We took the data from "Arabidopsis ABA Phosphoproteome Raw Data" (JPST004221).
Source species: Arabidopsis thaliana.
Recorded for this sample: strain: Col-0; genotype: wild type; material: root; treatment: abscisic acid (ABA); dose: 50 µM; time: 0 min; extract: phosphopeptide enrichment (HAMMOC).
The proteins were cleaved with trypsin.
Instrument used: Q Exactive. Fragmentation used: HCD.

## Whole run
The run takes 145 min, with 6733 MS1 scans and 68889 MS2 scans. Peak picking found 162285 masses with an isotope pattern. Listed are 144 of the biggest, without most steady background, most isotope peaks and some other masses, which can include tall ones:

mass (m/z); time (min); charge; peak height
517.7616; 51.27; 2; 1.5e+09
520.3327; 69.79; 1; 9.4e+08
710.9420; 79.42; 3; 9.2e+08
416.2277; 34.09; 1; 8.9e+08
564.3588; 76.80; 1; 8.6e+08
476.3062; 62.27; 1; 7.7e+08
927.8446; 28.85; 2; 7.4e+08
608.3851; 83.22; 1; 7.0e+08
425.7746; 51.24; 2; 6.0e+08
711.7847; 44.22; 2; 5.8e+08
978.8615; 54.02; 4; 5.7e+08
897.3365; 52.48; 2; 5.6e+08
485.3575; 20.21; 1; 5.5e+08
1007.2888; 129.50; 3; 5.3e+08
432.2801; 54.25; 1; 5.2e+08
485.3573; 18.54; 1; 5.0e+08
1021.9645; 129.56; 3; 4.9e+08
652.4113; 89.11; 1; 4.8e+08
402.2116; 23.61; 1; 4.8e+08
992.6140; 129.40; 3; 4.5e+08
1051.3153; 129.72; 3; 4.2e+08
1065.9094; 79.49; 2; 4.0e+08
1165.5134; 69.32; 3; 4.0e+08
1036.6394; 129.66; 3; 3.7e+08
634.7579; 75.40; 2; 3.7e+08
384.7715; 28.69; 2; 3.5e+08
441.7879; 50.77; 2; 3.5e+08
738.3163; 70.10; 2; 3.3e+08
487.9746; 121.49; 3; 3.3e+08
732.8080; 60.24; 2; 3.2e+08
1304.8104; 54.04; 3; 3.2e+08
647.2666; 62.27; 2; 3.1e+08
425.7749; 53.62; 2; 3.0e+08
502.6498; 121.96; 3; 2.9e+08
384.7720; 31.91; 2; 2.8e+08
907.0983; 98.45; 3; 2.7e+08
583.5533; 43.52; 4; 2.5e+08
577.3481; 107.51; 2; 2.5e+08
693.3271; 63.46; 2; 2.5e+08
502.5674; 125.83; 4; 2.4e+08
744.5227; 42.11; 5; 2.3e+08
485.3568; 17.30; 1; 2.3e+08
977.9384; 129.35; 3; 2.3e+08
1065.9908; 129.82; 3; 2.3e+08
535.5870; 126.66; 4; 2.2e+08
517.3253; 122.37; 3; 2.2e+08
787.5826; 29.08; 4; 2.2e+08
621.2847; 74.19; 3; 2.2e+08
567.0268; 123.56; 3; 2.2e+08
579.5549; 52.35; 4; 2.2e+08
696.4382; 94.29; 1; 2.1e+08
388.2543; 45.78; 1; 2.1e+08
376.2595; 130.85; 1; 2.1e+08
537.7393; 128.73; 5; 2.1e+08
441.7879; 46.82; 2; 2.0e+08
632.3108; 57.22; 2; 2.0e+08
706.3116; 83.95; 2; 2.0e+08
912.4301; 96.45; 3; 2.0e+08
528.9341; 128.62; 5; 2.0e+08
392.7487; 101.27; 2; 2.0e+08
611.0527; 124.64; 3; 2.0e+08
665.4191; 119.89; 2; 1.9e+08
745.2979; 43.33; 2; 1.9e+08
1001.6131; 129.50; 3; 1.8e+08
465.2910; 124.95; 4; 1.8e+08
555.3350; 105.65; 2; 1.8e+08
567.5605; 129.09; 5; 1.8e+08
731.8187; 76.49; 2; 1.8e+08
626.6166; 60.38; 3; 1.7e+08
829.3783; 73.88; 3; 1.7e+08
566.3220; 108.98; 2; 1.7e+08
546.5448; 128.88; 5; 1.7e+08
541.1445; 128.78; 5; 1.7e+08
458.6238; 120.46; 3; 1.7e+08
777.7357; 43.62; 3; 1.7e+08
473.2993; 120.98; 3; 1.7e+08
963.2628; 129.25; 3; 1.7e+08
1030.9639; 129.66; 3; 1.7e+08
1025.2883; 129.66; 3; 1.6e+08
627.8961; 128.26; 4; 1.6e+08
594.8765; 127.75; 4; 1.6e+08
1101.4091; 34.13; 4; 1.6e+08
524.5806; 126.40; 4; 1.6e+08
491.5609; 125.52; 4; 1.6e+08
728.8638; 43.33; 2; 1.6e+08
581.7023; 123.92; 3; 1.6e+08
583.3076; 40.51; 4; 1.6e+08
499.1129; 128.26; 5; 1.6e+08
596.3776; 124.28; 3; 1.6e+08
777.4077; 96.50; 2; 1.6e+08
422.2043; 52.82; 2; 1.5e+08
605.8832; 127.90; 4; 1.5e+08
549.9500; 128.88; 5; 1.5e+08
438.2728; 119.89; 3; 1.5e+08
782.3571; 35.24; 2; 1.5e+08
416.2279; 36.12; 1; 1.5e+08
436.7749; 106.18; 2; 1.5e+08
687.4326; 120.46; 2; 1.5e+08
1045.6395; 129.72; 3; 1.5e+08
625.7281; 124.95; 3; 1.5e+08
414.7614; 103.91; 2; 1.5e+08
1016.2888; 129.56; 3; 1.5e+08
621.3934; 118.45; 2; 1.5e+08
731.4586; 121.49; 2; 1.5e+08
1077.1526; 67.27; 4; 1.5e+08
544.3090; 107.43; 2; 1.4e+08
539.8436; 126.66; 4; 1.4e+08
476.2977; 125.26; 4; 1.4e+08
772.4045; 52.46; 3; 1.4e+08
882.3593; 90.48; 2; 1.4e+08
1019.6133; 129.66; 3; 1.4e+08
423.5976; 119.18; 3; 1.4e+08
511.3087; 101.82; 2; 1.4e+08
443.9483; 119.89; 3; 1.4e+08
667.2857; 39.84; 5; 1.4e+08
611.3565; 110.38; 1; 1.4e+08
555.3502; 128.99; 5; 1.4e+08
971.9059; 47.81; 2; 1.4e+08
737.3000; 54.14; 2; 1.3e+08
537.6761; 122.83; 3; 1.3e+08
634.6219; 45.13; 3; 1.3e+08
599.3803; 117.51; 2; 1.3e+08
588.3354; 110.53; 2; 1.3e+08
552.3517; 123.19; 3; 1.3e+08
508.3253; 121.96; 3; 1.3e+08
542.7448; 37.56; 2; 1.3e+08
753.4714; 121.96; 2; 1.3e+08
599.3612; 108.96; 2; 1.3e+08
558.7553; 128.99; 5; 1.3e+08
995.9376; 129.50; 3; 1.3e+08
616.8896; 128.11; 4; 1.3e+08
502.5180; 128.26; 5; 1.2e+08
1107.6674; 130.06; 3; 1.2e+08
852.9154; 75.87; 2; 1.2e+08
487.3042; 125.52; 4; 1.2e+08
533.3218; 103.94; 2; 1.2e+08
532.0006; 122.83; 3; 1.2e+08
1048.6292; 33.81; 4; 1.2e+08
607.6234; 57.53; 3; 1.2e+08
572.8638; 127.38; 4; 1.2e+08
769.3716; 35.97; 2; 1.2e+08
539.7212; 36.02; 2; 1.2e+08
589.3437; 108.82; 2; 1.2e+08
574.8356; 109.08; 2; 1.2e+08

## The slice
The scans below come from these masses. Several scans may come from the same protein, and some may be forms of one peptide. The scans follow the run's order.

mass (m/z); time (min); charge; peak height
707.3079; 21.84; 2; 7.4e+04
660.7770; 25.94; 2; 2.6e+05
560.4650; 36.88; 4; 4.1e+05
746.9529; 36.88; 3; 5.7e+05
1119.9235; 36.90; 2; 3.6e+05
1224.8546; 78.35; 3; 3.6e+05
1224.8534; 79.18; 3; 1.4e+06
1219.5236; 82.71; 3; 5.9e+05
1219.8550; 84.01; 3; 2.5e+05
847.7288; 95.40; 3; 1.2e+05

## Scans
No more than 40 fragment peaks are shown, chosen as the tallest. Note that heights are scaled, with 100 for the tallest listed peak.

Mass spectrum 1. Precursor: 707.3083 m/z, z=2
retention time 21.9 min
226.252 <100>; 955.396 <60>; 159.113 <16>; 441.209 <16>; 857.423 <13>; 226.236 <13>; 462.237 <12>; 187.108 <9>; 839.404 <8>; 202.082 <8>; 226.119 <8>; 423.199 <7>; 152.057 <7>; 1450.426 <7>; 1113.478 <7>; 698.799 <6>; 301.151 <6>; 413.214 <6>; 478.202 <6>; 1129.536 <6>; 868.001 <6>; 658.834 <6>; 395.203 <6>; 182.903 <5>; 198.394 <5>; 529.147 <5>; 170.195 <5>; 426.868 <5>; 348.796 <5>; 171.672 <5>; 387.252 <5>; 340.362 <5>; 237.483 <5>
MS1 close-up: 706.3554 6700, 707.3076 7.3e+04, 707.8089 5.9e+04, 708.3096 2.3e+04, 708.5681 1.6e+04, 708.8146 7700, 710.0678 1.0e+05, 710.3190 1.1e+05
Assignments: 159.113 [a(2)+], 187.108 [b(2)+], 202.082 [int. NS], 226.119 [int. PQ], 301.151 [b(3)+], 441.209 [b(5)-H2O+], 462.237 [y(4)+], 478.202 [y(8)++], 698.799 [p-NH3++], 857.423 [y(8)-H3PO4+], 955.396 [y(8)+], 1129.536 [y(11)-H3PO4+]
Possible sequences:
1. SVNSAPQTS[Phospho]PM[Oxidation]AK | more likely than not
2. SVNSAPQT[Phospho]SPM[Oxidation]AK | less likely
The fragments leave the site open.
From: Probable LRR receptor-like serine/threonine-protein kinase At1g05700 (At1g05700, C0LGD6)

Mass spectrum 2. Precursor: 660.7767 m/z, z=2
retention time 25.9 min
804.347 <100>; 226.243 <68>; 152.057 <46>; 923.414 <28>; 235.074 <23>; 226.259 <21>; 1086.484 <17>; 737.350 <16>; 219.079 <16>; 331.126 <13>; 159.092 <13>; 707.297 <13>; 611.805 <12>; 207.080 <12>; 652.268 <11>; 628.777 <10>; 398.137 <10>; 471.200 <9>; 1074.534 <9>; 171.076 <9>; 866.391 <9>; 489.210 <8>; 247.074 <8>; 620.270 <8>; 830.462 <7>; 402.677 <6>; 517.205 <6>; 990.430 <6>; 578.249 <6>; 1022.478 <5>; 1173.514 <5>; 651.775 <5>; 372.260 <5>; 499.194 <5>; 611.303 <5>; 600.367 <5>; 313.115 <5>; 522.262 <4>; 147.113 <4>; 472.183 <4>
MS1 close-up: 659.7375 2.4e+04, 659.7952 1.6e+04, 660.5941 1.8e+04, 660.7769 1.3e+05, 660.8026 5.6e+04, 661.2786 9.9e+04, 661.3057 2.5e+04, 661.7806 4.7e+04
Assignments: 147.113 [y(1)+], 171.076 [b(2)-CH4SO+], 207.080 [a(2)+], 235.074 [b(2)+], 398.137 [b(3)+], 522.262 [y(4)+], 578.249 [y(10)-H2O++], 628.777 [p-CH4SO++], 651.775 [p-H2O++], 652.268 [p-NH3++], 737.350 [y(6)+], 866.391 [y(7)+], 923.414 [y(8)+], 1022.478 [y(9)-CH4SO+], 1086.484 [y(9)+], 1173.514 [y(10)+]
Possible sequences:
1. M[Oxidation]SYGESQM[Oxidation]LDK | almost certain
From: V-type proton ATPase subunit d1 (VHA-d1, Q9LJI5) (or a close relative)
Apparently also in the isolation window: ESNWPSSDENR (2+), giving 331.126 [b(3)+], 517.205 [b(4)+], 707.297 [y(6)+], 804.347 [y(7)+], 990.430 [y(8)+]

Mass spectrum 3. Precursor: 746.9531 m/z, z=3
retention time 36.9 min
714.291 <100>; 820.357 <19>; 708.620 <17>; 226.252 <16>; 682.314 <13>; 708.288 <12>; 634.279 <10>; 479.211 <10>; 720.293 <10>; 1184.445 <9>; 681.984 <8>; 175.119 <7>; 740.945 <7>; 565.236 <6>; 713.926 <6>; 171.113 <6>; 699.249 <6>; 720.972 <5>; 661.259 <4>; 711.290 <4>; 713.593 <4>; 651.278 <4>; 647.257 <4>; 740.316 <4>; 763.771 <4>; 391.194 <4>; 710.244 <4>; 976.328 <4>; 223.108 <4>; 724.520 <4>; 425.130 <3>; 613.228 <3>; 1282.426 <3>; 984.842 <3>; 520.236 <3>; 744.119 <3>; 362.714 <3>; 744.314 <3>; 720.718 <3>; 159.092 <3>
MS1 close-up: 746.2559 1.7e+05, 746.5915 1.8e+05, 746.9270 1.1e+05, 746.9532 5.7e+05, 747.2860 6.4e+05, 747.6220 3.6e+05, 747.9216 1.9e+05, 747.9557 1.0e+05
Assignments: 159.092 [W immonium], 175.119 [y(1)+], 223.108 [a(2)+], 391.194 [y(3)+], 479.211 [y(7)++], 520.236 [y(4)+], 565.236 [y(9)++], 634.279 [y(5)+], 651.278 [b(5)+], 661.259 [b(11)-H3PO4++], 710.244 [b(11)++], 711.290 [y(11)++], 714.291 [p-H3PO4+++], 720.293 [b(6)-H3PO4+], 740.945 [p-H2O+++], 820.357 [y(6)+], 1184.445 [b(10)-H3PO4+], 1282.426 [b(10)+]
Possible sequences:
1. SYREDS[Phospho]YEGDHWNESER | highly likely
From: SUPPRESSOR OF ABI3-5 (SUA, F4JCU0)

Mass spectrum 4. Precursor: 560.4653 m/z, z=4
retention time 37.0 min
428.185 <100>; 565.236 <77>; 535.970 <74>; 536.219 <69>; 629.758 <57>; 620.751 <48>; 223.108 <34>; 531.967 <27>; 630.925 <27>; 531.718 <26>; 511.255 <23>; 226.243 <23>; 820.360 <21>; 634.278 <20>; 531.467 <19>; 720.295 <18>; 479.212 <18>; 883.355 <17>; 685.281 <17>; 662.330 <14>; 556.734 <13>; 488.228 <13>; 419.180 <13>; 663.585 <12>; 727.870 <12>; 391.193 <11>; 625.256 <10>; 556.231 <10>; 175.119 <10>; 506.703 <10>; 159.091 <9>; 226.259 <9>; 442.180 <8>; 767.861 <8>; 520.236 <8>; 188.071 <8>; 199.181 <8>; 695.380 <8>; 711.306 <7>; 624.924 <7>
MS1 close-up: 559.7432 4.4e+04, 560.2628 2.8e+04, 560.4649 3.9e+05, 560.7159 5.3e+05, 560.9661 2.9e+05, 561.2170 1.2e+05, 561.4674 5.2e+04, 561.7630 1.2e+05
Same neutral mass as scan 3, in a different charge state and at about the same time. A modification may sit on another residue here, which would move the fragments between the two sites. Shared peaks include scan 3's y(1)+, y(3)+, y(4)+, y(5)+, y(6)+, y(7)++ and y(9)++.
Assignments: 159.091 [W immonium], 175.119 [y(1)+], 391.193 [y(3)+], 442.180 [b(7)-H3PO4++], 479.212 [y(7)++], 506.703 [b(8)-H3PO4++], 520.236 [y(4)+], 535.970 [p-H3PO4++++], 536.219 [p-H3PO4++++ isotope], 556.231 [y(9)-H2O++], 556.734 [y(9)-H2O++ isotope], 565.236 [y(9)++], 620.751 [y(10)-H2O++], 629.758 [y(10)++], 634.278 [y(5)+], 720.295 [b(6)-H3PO4+], 820.360 [y(6)+], 883.355 [b(7)-H3PO4+]
Possible sequences:
1. S[Phospho]YREDSYEGDHWNESER | more likely than not
2. SYREDS[Phospho]YEGDHWNESER | less likely
The fragments leave the site open.
From: SUPPRESSOR OF ABI3-5 (SUA, F4JCU0)

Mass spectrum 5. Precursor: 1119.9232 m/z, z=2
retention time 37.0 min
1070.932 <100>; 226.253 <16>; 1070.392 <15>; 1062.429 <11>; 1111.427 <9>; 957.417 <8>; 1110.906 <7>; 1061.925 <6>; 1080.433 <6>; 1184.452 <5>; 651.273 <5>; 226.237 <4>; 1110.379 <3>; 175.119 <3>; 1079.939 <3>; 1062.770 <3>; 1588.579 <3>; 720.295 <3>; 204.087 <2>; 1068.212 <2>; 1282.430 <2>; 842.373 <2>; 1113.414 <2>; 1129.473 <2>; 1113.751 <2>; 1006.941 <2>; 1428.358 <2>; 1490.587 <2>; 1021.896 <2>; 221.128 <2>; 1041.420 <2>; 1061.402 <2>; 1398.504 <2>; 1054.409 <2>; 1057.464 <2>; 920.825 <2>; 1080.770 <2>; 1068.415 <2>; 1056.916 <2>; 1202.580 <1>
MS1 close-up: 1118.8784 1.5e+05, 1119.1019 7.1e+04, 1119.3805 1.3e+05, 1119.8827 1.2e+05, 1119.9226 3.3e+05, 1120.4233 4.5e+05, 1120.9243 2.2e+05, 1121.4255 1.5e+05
Same neutral mass as scan 3, at another charge and at about the same time. Shared peaks include scan 3's b(5)+, b(10)+ and y(1)+.
Assignments: 175.119 [y(1)+], 651.273 [b(5)+], 720.295 [b(6)-H3PO4+], 957.417 [y(7)+], 1070.932 [p-H3PO4++], 1110.379 [b(8)+], 1129.473 [y(9)+], 1184.452 [b(10)-H3PO4+], 1282.430 [b(10)+], 1490.587 [y(12)-H3PO4+], 1588.579 [y(12)+]
Possible sequences:
1. SYREDS[Phospho]YEGDHWNESER | highly likely
From: SUPPRESSOR OF ABI3-5 (SUA, F4JCU0)

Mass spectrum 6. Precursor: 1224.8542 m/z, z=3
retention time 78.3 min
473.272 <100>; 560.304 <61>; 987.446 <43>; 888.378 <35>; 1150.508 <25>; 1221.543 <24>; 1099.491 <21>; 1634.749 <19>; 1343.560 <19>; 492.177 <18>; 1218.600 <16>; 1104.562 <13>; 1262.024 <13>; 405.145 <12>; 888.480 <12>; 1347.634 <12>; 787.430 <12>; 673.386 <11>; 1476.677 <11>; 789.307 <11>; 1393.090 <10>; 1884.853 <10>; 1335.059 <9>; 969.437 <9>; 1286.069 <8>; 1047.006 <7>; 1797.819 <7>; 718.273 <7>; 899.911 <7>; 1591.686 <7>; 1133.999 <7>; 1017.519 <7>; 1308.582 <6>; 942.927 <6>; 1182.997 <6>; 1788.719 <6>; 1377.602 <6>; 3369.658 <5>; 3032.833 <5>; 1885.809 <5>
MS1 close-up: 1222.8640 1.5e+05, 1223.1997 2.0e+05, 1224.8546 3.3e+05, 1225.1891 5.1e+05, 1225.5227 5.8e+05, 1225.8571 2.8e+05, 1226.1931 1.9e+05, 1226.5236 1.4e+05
Assignments: 405.145 [b(3)+], 473.272 [y(4)+], 492.177 [b(4)+], 560.304 [y(5)+], 673.386 [y(6)+], 718.273 [b(6)+], 787.430 [y(7)+], 789.307 [b(7)+], 888.378 [b(8)+], 888.480 [y(8)+], 942.927 [y(17)++], 969.437 [b(9)-H2O+], 987.446 [b(9)+], 1017.519 [y(9)+], 1099.491 [y(20)++], 1104.562 [y(10)+], 1133.999 [y(21)-H3PO4++], 1150.508 [b(10)+], 1182.997 [y(21)++], 1218.600 [y(11)+], 1221.543 [b(11)+], 1262.024 [y(23)++], 1308.582 [b(12)+], 1335.059 [y(24)-NH3++], 1343.560 [y(24)++], 1347.634 [y(12)+], 1377.602 [b(13)-H3PO4+], 1393.090 [y(25)++], 1476.677 [y(13)+], 1634.749 [y(15)+], 1788.719 [b(16)+], 1797.819 [y(16)+], 1884.853 [y(17)+]
Possible sequences:
1. M[Oxidation]EQSPEAVVYASS[Phospho]PSESYGTEENSETNLSPQTK | almost certain
From: Protein WEAK CHLOROPLAST MOVEMENT UNDER BLUE LIGHT 1 (WEB1, O48724)

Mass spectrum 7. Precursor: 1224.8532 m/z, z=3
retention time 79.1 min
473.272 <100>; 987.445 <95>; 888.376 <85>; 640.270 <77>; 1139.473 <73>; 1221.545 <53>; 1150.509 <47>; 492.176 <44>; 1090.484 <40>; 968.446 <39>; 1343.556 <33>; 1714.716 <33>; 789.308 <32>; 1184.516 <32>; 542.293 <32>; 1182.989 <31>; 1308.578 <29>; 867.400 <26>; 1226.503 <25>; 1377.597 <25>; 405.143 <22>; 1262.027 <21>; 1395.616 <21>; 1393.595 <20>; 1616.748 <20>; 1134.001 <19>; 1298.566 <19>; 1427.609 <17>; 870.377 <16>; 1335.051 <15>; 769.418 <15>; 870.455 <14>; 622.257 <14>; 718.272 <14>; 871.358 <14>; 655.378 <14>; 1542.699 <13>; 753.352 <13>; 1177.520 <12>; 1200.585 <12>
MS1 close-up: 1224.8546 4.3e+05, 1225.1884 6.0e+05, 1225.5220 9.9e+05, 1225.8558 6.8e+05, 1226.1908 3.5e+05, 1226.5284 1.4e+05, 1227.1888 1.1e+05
Same precursor as scan 6. A modification may sit on another residue here, which would move the fragments between the two sites. The peaks in common include scan 6's b(9)+, b(10)+, b(11)+, b(12)+, y(4)+, y(21)++, y(23)++ and y(24)++.
Assignments: 405.143 [b(3)+], 473.272 [y(4)+], 492.176 [b(4)+], 542.293 [y(5)-H3PO4+], 622.257 [y(5)-H2O+], 640.270 [y(5)+], 655.378 [y(6)-H3PO4+], 718.272 [b(6)+], 753.352 [y(6)+], 769.418 [y(7)-H3PO4+], 789.308 [b(7)+], 867.400 [y(7)+], 871.358 [b(8)-NH3+], 888.376 [b(8)+], 968.446 [y(8)+], 987.445 [b(9)+], 1090.484 [y(20)-H3PO4++], 1134.001 [y(21)-H3PO4++], 1139.473 [y(20)++], 1150.509 [b(10)+], 1177.520 [y(22)-H3PO4++], 1182.989 [y(21)++], 1184.516 [y(10)+], 1200.585 [y(11)-H3PO4+], 1221.545 [b(11)+], 1226.503 [y(22)++], 1262.027 [y(23)++], 1298.566 [y(11)+], 1308.578 [b(12)+], 1335.051 [y(24)-NH3++], 1343.556 [y(24)++], 1377.597 [b(13)-H2O+], 1395.616 [b(13)+], 1427.609 [y(12)+], 1616.748 [y(15)-H3PO4+], 1714.716 [y(15)+]
Possible sequences:
1. M[Oxidation]EQSPEAVVYASSPSESYGTEENSETNLS[Phospho]PQTK | almost certain
From: Protein WEAK CHLOROPLAST MOVEMENT UNDER BLUE LIGHT 1 (WEB1, O48724)

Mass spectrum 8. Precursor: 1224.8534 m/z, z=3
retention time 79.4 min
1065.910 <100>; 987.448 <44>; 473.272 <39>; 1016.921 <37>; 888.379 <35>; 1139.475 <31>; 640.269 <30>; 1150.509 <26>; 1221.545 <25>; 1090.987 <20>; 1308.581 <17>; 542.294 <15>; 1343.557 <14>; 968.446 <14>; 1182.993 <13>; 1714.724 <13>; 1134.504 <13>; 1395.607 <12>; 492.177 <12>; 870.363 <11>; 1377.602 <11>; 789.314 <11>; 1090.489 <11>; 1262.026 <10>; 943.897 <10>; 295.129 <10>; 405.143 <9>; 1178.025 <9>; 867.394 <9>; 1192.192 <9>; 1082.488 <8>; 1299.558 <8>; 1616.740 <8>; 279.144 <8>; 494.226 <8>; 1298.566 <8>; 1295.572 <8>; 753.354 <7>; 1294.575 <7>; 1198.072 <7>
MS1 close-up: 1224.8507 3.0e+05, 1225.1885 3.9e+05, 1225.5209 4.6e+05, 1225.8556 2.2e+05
Same precursor as scan 7 and at about the same time. Recurring here: scan 7's y(7)+, y(8)+, y(11)+, y(15)+, y(20)++, y(21)++, y(23)++ and y(24)++.
Assignments: 405.143 [b(3)+], 473.272 [y(4)+], 492.177 [b(4)+], 542.294 [y(5)-H3PO4+], 640.269 [y(5)+], 753.354 [y(6)+], 789.314 [b(7)+], 867.394 [y(7)+], 870.363 [b(8)-H2O+], 888.379 [b(8)+], 968.446 [y(8)+], 987.448 [b(9)+], 1090.489 [y(20)-H3PO4++], 1090.987 [y(20)-H3PO4++ isotope], 1139.475 [y(20)++], 1150.509 [b(10)+], 1182.993 [y(21)++], 1192.192 [p-H3PO4+++], 1221.545 [b(11)+], 1262.026 [y(23)++], 1294.575 [y(24)-H3PO4++], 1298.566 [y(11)+], 1299.558 [y(11)+ isotope], 1308.581 [b(12)+], 1343.557 [y(24)++], 1377.602 [b(13)-H2O+], 1395.607 [b(13)+], 1616.740 [y(15)-H3PO4+], 1714.724 [y(15)+]
Possible sequences:
1. M[Oxidation]EQSPEAVVYASSPSESYGTEENSETNLS[Phospho]PQTK | almost certain
From: Protein WEAK CHLOROPLAST MOVEMENT UNDER BLUE LIGHT 1 (WEB1, O48724)

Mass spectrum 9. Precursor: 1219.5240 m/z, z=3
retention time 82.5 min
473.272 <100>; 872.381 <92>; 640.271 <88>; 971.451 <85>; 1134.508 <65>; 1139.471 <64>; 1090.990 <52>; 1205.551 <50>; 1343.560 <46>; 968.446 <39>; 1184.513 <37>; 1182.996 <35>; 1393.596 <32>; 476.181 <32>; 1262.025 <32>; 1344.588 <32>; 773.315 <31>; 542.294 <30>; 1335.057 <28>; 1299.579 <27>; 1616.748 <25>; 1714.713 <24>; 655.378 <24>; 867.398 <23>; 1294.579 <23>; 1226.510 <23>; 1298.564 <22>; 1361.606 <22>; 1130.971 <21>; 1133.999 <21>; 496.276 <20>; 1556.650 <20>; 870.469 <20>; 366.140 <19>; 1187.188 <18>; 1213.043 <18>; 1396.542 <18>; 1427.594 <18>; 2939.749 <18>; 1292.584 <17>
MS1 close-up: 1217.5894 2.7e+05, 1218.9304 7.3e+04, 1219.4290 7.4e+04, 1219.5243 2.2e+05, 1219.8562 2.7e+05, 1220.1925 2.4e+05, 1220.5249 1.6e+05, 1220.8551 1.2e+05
Compared with scan 7, the neutral mass is about 15.99 Da lighter. The peaks in common include that scan's y(11)+, y(12)+, y(15)+, y(20)++, y(21)++, y(22)++, y(23)++ and y(24)++. Shifted by that mass: that scan's b(4)+ to 476.181, b(7)+ to 773.315, b(8)+ to 872.381, b(9)+ to 971.451, b(10)+ to 1134.508.
Assignments: 473.272 [y(4)+], 476.181 [b(4)+], 496.276 [int. PEAVV], 542.294 [y(5)-H3PO4+], 640.271 [y(5)+], 655.378 [y(6)-H3PO4+], 773.315 [b(7)+], 867.398 [y(7)+], 870.469 [y(8)-H3PO4+], 872.381 [b(8)+], 968.446 [y(8)+], 971.451 [b(9)+], 1130.971 [y(20)-NH3++], 1133.999 [y(21)-H3PO4++], 1134.508 [b(10)+], 1139.471 [y(20)++], 1182.996 [y(21)++], 1184.513 [y(10)+], 1205.551 [b(11)+], 1213.043 [y(23)-H3PO4++], 1226.510 [y(22)++], 1262.025 [y(23)++], 1292.584 [b(12)+], 1294.579 [y(24)-H3PO4++], 1298.564 [y(11)+], 1343.560 [y(24)++], 1361.606 [b(13)-H2O+], 1427.594 [y(12)+], 1556.650 [y(13)+], 1616.748 [y(15)-H3PO4+], 1714.713 [y(15)+]
Possible sequences:
1. MEQSPEAVVYASSPSESYGTEENSETNLS[Phospho]PQTK | almost certain
From: Protein WEAK CHLOROPLAST MOVEMENT UNDER BLUE LIGHT 1 (WEB1, O48724)

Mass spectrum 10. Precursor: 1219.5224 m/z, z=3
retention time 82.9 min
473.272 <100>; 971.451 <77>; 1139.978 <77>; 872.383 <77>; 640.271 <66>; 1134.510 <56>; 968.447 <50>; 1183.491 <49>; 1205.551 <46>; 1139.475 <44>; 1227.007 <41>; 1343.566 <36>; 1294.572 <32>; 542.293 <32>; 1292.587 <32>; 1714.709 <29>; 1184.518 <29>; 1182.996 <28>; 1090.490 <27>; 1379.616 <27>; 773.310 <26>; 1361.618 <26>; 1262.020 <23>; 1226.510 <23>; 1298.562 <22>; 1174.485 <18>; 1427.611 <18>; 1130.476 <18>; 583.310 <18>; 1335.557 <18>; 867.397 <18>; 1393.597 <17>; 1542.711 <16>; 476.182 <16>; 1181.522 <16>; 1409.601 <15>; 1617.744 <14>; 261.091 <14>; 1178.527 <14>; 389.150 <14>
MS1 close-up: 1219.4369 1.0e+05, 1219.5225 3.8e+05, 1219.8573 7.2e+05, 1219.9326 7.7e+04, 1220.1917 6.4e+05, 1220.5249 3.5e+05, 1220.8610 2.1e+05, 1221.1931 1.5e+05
The same precursor as scan 9 and at about the same time. Shared peaks include that scan's y(11)+, y(12)+, y(15)+, y(20)++, y(21)++, y(22)++, y(23)++ and y(24)++.
Assignments: 261.091 [b(2)+], 389.150 [b(3)+], 473.272 [y(4)+], 476.182 [b(4)+], 542.293 [y(5)-H3PO4+], 640.271 [y(5)+], 773.310 [b(7)+], 867.397 [y(7)+], 872.383 [b(8)+], 968.447 [y(8)+], 971.451 [b(9)+], 1090.490 [y(20)-H3PO4++], 1130.476 [y(20)-H2O++], 1134.510 [b(10)+], 1139.475 [y(20)++], 1139.978 [y(20)++ isotope], 1174.485 [y(21)-NH3++], 1182.996 [y(21)++], 1183.491 [y(21)++ isotope], 1184.518 [y(10)+], 1205.551 [b(11)+], 1226.510 [y(22)++], 1227.007 [y(22)++ isotope], 1262.020 [y(23)++], 1292.587 [b(12)+], 1294.572 [y(24)-H3PO4++], 1298.562 [y(11)+], 1343.566 [y(24)++], 1379.616 [b(13)+], 1409.601 [y(12)-H2O+], 1427.611 [y(12)+], 1714.709 [y(15)+]
Possible sequences:
1. MEQSPEAVVYASSPSESYGTEENSETNLS[Phospho]PQTK | almost certain
From: Protein WEAK CHLOROPLAST MOVEMENT UNDER BLUE LIGHT 1 (WEB1, O48724)

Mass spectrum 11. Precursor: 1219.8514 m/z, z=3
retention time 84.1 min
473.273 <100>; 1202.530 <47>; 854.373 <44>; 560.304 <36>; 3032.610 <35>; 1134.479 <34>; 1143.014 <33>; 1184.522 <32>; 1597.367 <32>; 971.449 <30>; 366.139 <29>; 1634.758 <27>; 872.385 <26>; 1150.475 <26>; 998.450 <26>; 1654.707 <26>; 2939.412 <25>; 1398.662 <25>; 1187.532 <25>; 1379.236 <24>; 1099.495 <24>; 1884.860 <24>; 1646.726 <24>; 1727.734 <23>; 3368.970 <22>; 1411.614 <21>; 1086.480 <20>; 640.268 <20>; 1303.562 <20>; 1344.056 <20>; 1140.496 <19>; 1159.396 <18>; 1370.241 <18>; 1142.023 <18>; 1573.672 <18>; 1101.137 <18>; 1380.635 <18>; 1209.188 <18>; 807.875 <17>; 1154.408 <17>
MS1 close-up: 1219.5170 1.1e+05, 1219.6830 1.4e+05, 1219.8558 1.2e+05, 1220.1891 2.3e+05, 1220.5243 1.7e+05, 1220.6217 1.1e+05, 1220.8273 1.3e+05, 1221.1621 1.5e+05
Assignments: 473.273 [y(4)+], 560.304 [y(5)+], 854.373 [b(8)-H2O+], 872.385 [b(8)+], 971.449 [b(9)+], 998.450 [y(18)-H2O++], 1099.495 [y(20)++], 1143.014 [y(21)++], 1634.758 [y(15)+], 1884.860 [y(17)+]
Possible sequences:
1. MEQSPEAVVY[Phospho]ASSPSESYGTEENSETNLSPQTK via the M+1 peak | less likely
2. MEQSPEAVVYASS[Phospho]PSESYGTEENSETNLSPQTK via the M+1 peak | less likely
3. MEQSPEAVVYAS[Phospho]SPSESYGTEENSETNLSPQTK via the M+1 peak | less likely
4. MEQS[Phospho]PEAVVYASSPSESYGTEENSETNLSPQTK via the M+1 peak | less likely
The fragments leave the site open.
From: Protein WEAK CHLOROPLAST MOVEMENT UNDER BLUE LIGHT 1 (WEB1, O48724)

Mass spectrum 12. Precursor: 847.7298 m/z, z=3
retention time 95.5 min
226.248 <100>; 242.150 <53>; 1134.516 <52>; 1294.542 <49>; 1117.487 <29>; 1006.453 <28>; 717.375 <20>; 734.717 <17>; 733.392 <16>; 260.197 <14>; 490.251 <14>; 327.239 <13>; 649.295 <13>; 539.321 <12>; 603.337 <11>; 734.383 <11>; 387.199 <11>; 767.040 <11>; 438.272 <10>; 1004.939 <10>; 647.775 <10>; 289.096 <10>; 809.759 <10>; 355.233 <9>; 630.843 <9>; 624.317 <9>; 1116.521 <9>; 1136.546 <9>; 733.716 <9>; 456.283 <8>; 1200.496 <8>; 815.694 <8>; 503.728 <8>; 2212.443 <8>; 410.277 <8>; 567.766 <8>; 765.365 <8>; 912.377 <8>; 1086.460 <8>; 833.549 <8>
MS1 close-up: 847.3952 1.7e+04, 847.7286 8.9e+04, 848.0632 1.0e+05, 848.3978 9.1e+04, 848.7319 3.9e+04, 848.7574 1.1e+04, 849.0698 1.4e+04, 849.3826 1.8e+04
Assignments: 242.150 [b(3)+], 260.197 [y(2)+], 289.096 [int. C[Carbamidomethyl]Q], 327.239 [a(4)+], 355.233 [b(4)+], 438.272 [b(5)-H2O+], 456.283 [b(5)+], 490.251 [y(4)+], 503.728 [y(8)++], 539.321 [b(6)-H2O+], 603.337 [y(5)+], 647.775 [y(10)++], 717.375 [y(6)+], 1006.453 [y(8)+], 1117.487 [y(9)-NH3+], 1134.516 [y(9)+], 1294.542 [y(10)+]
Possible sequences:
1. AGLLTTADYNNLC[Carbamidomethyl]QC[Carbamidomethyl]ENLDDIK | highly likely
From: V-type proton ATPase subunit d1 (VHA-d1, Q9LJI5) (or a close relative)

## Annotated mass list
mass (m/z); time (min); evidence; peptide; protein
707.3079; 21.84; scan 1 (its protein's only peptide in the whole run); SVNSAPQTS[Phospho]PM[Oxidation]AK (site uncertain); At1g05700 (rests on one peptide)
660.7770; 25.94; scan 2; M[Oxidation]SYGESQM[Oxidation]LDK; VHA-d1 (or a close relative)
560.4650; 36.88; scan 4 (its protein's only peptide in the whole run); S[Phospho]YREDSYEGDHWNESER (site uncertain); SUA (rests on one peptide)
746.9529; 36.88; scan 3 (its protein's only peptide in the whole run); SYREDS[Phospho]YEGDHWNESER; SUA (rests on one peptide)
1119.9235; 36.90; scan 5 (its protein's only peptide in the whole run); SYREDS[Phospho]YEGDHWNESER; SUA (rests on one peptide)
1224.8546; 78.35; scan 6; M[Oxidation]EQSPEAVVYASS[Phospho]PSESYGTEENSETNLSPQTK; WEB1
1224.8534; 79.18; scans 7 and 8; M[Oxidation]EQSPEAVVYASSPSESYGTEENSETNLS[Phospho]PQTK; WEB1
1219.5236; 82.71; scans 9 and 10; MEQSPEAVVYASSPSESYGTEENSETNLS[Phospho]PQTK; WEB1
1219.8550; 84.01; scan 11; MEQSPEAVVY[Phospho]ASSPSESYGTEENSETNLSPQTK via the M+1 peak (site uncertain); WEB1
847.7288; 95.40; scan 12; AGLLTTADYNNLC[Carbamidomethyl]QC[Carbamidomethyl]ENLDDIK; VHA-d1 (or a close relative)

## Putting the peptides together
- Scans 2 and 12: 2 peptides of V-type proton ATPase subunit d1 (VHA-d1, Q9LJI5). These scans cover residues 25-46 and 281-291 of its 351 residues. Each could also come from a close relative.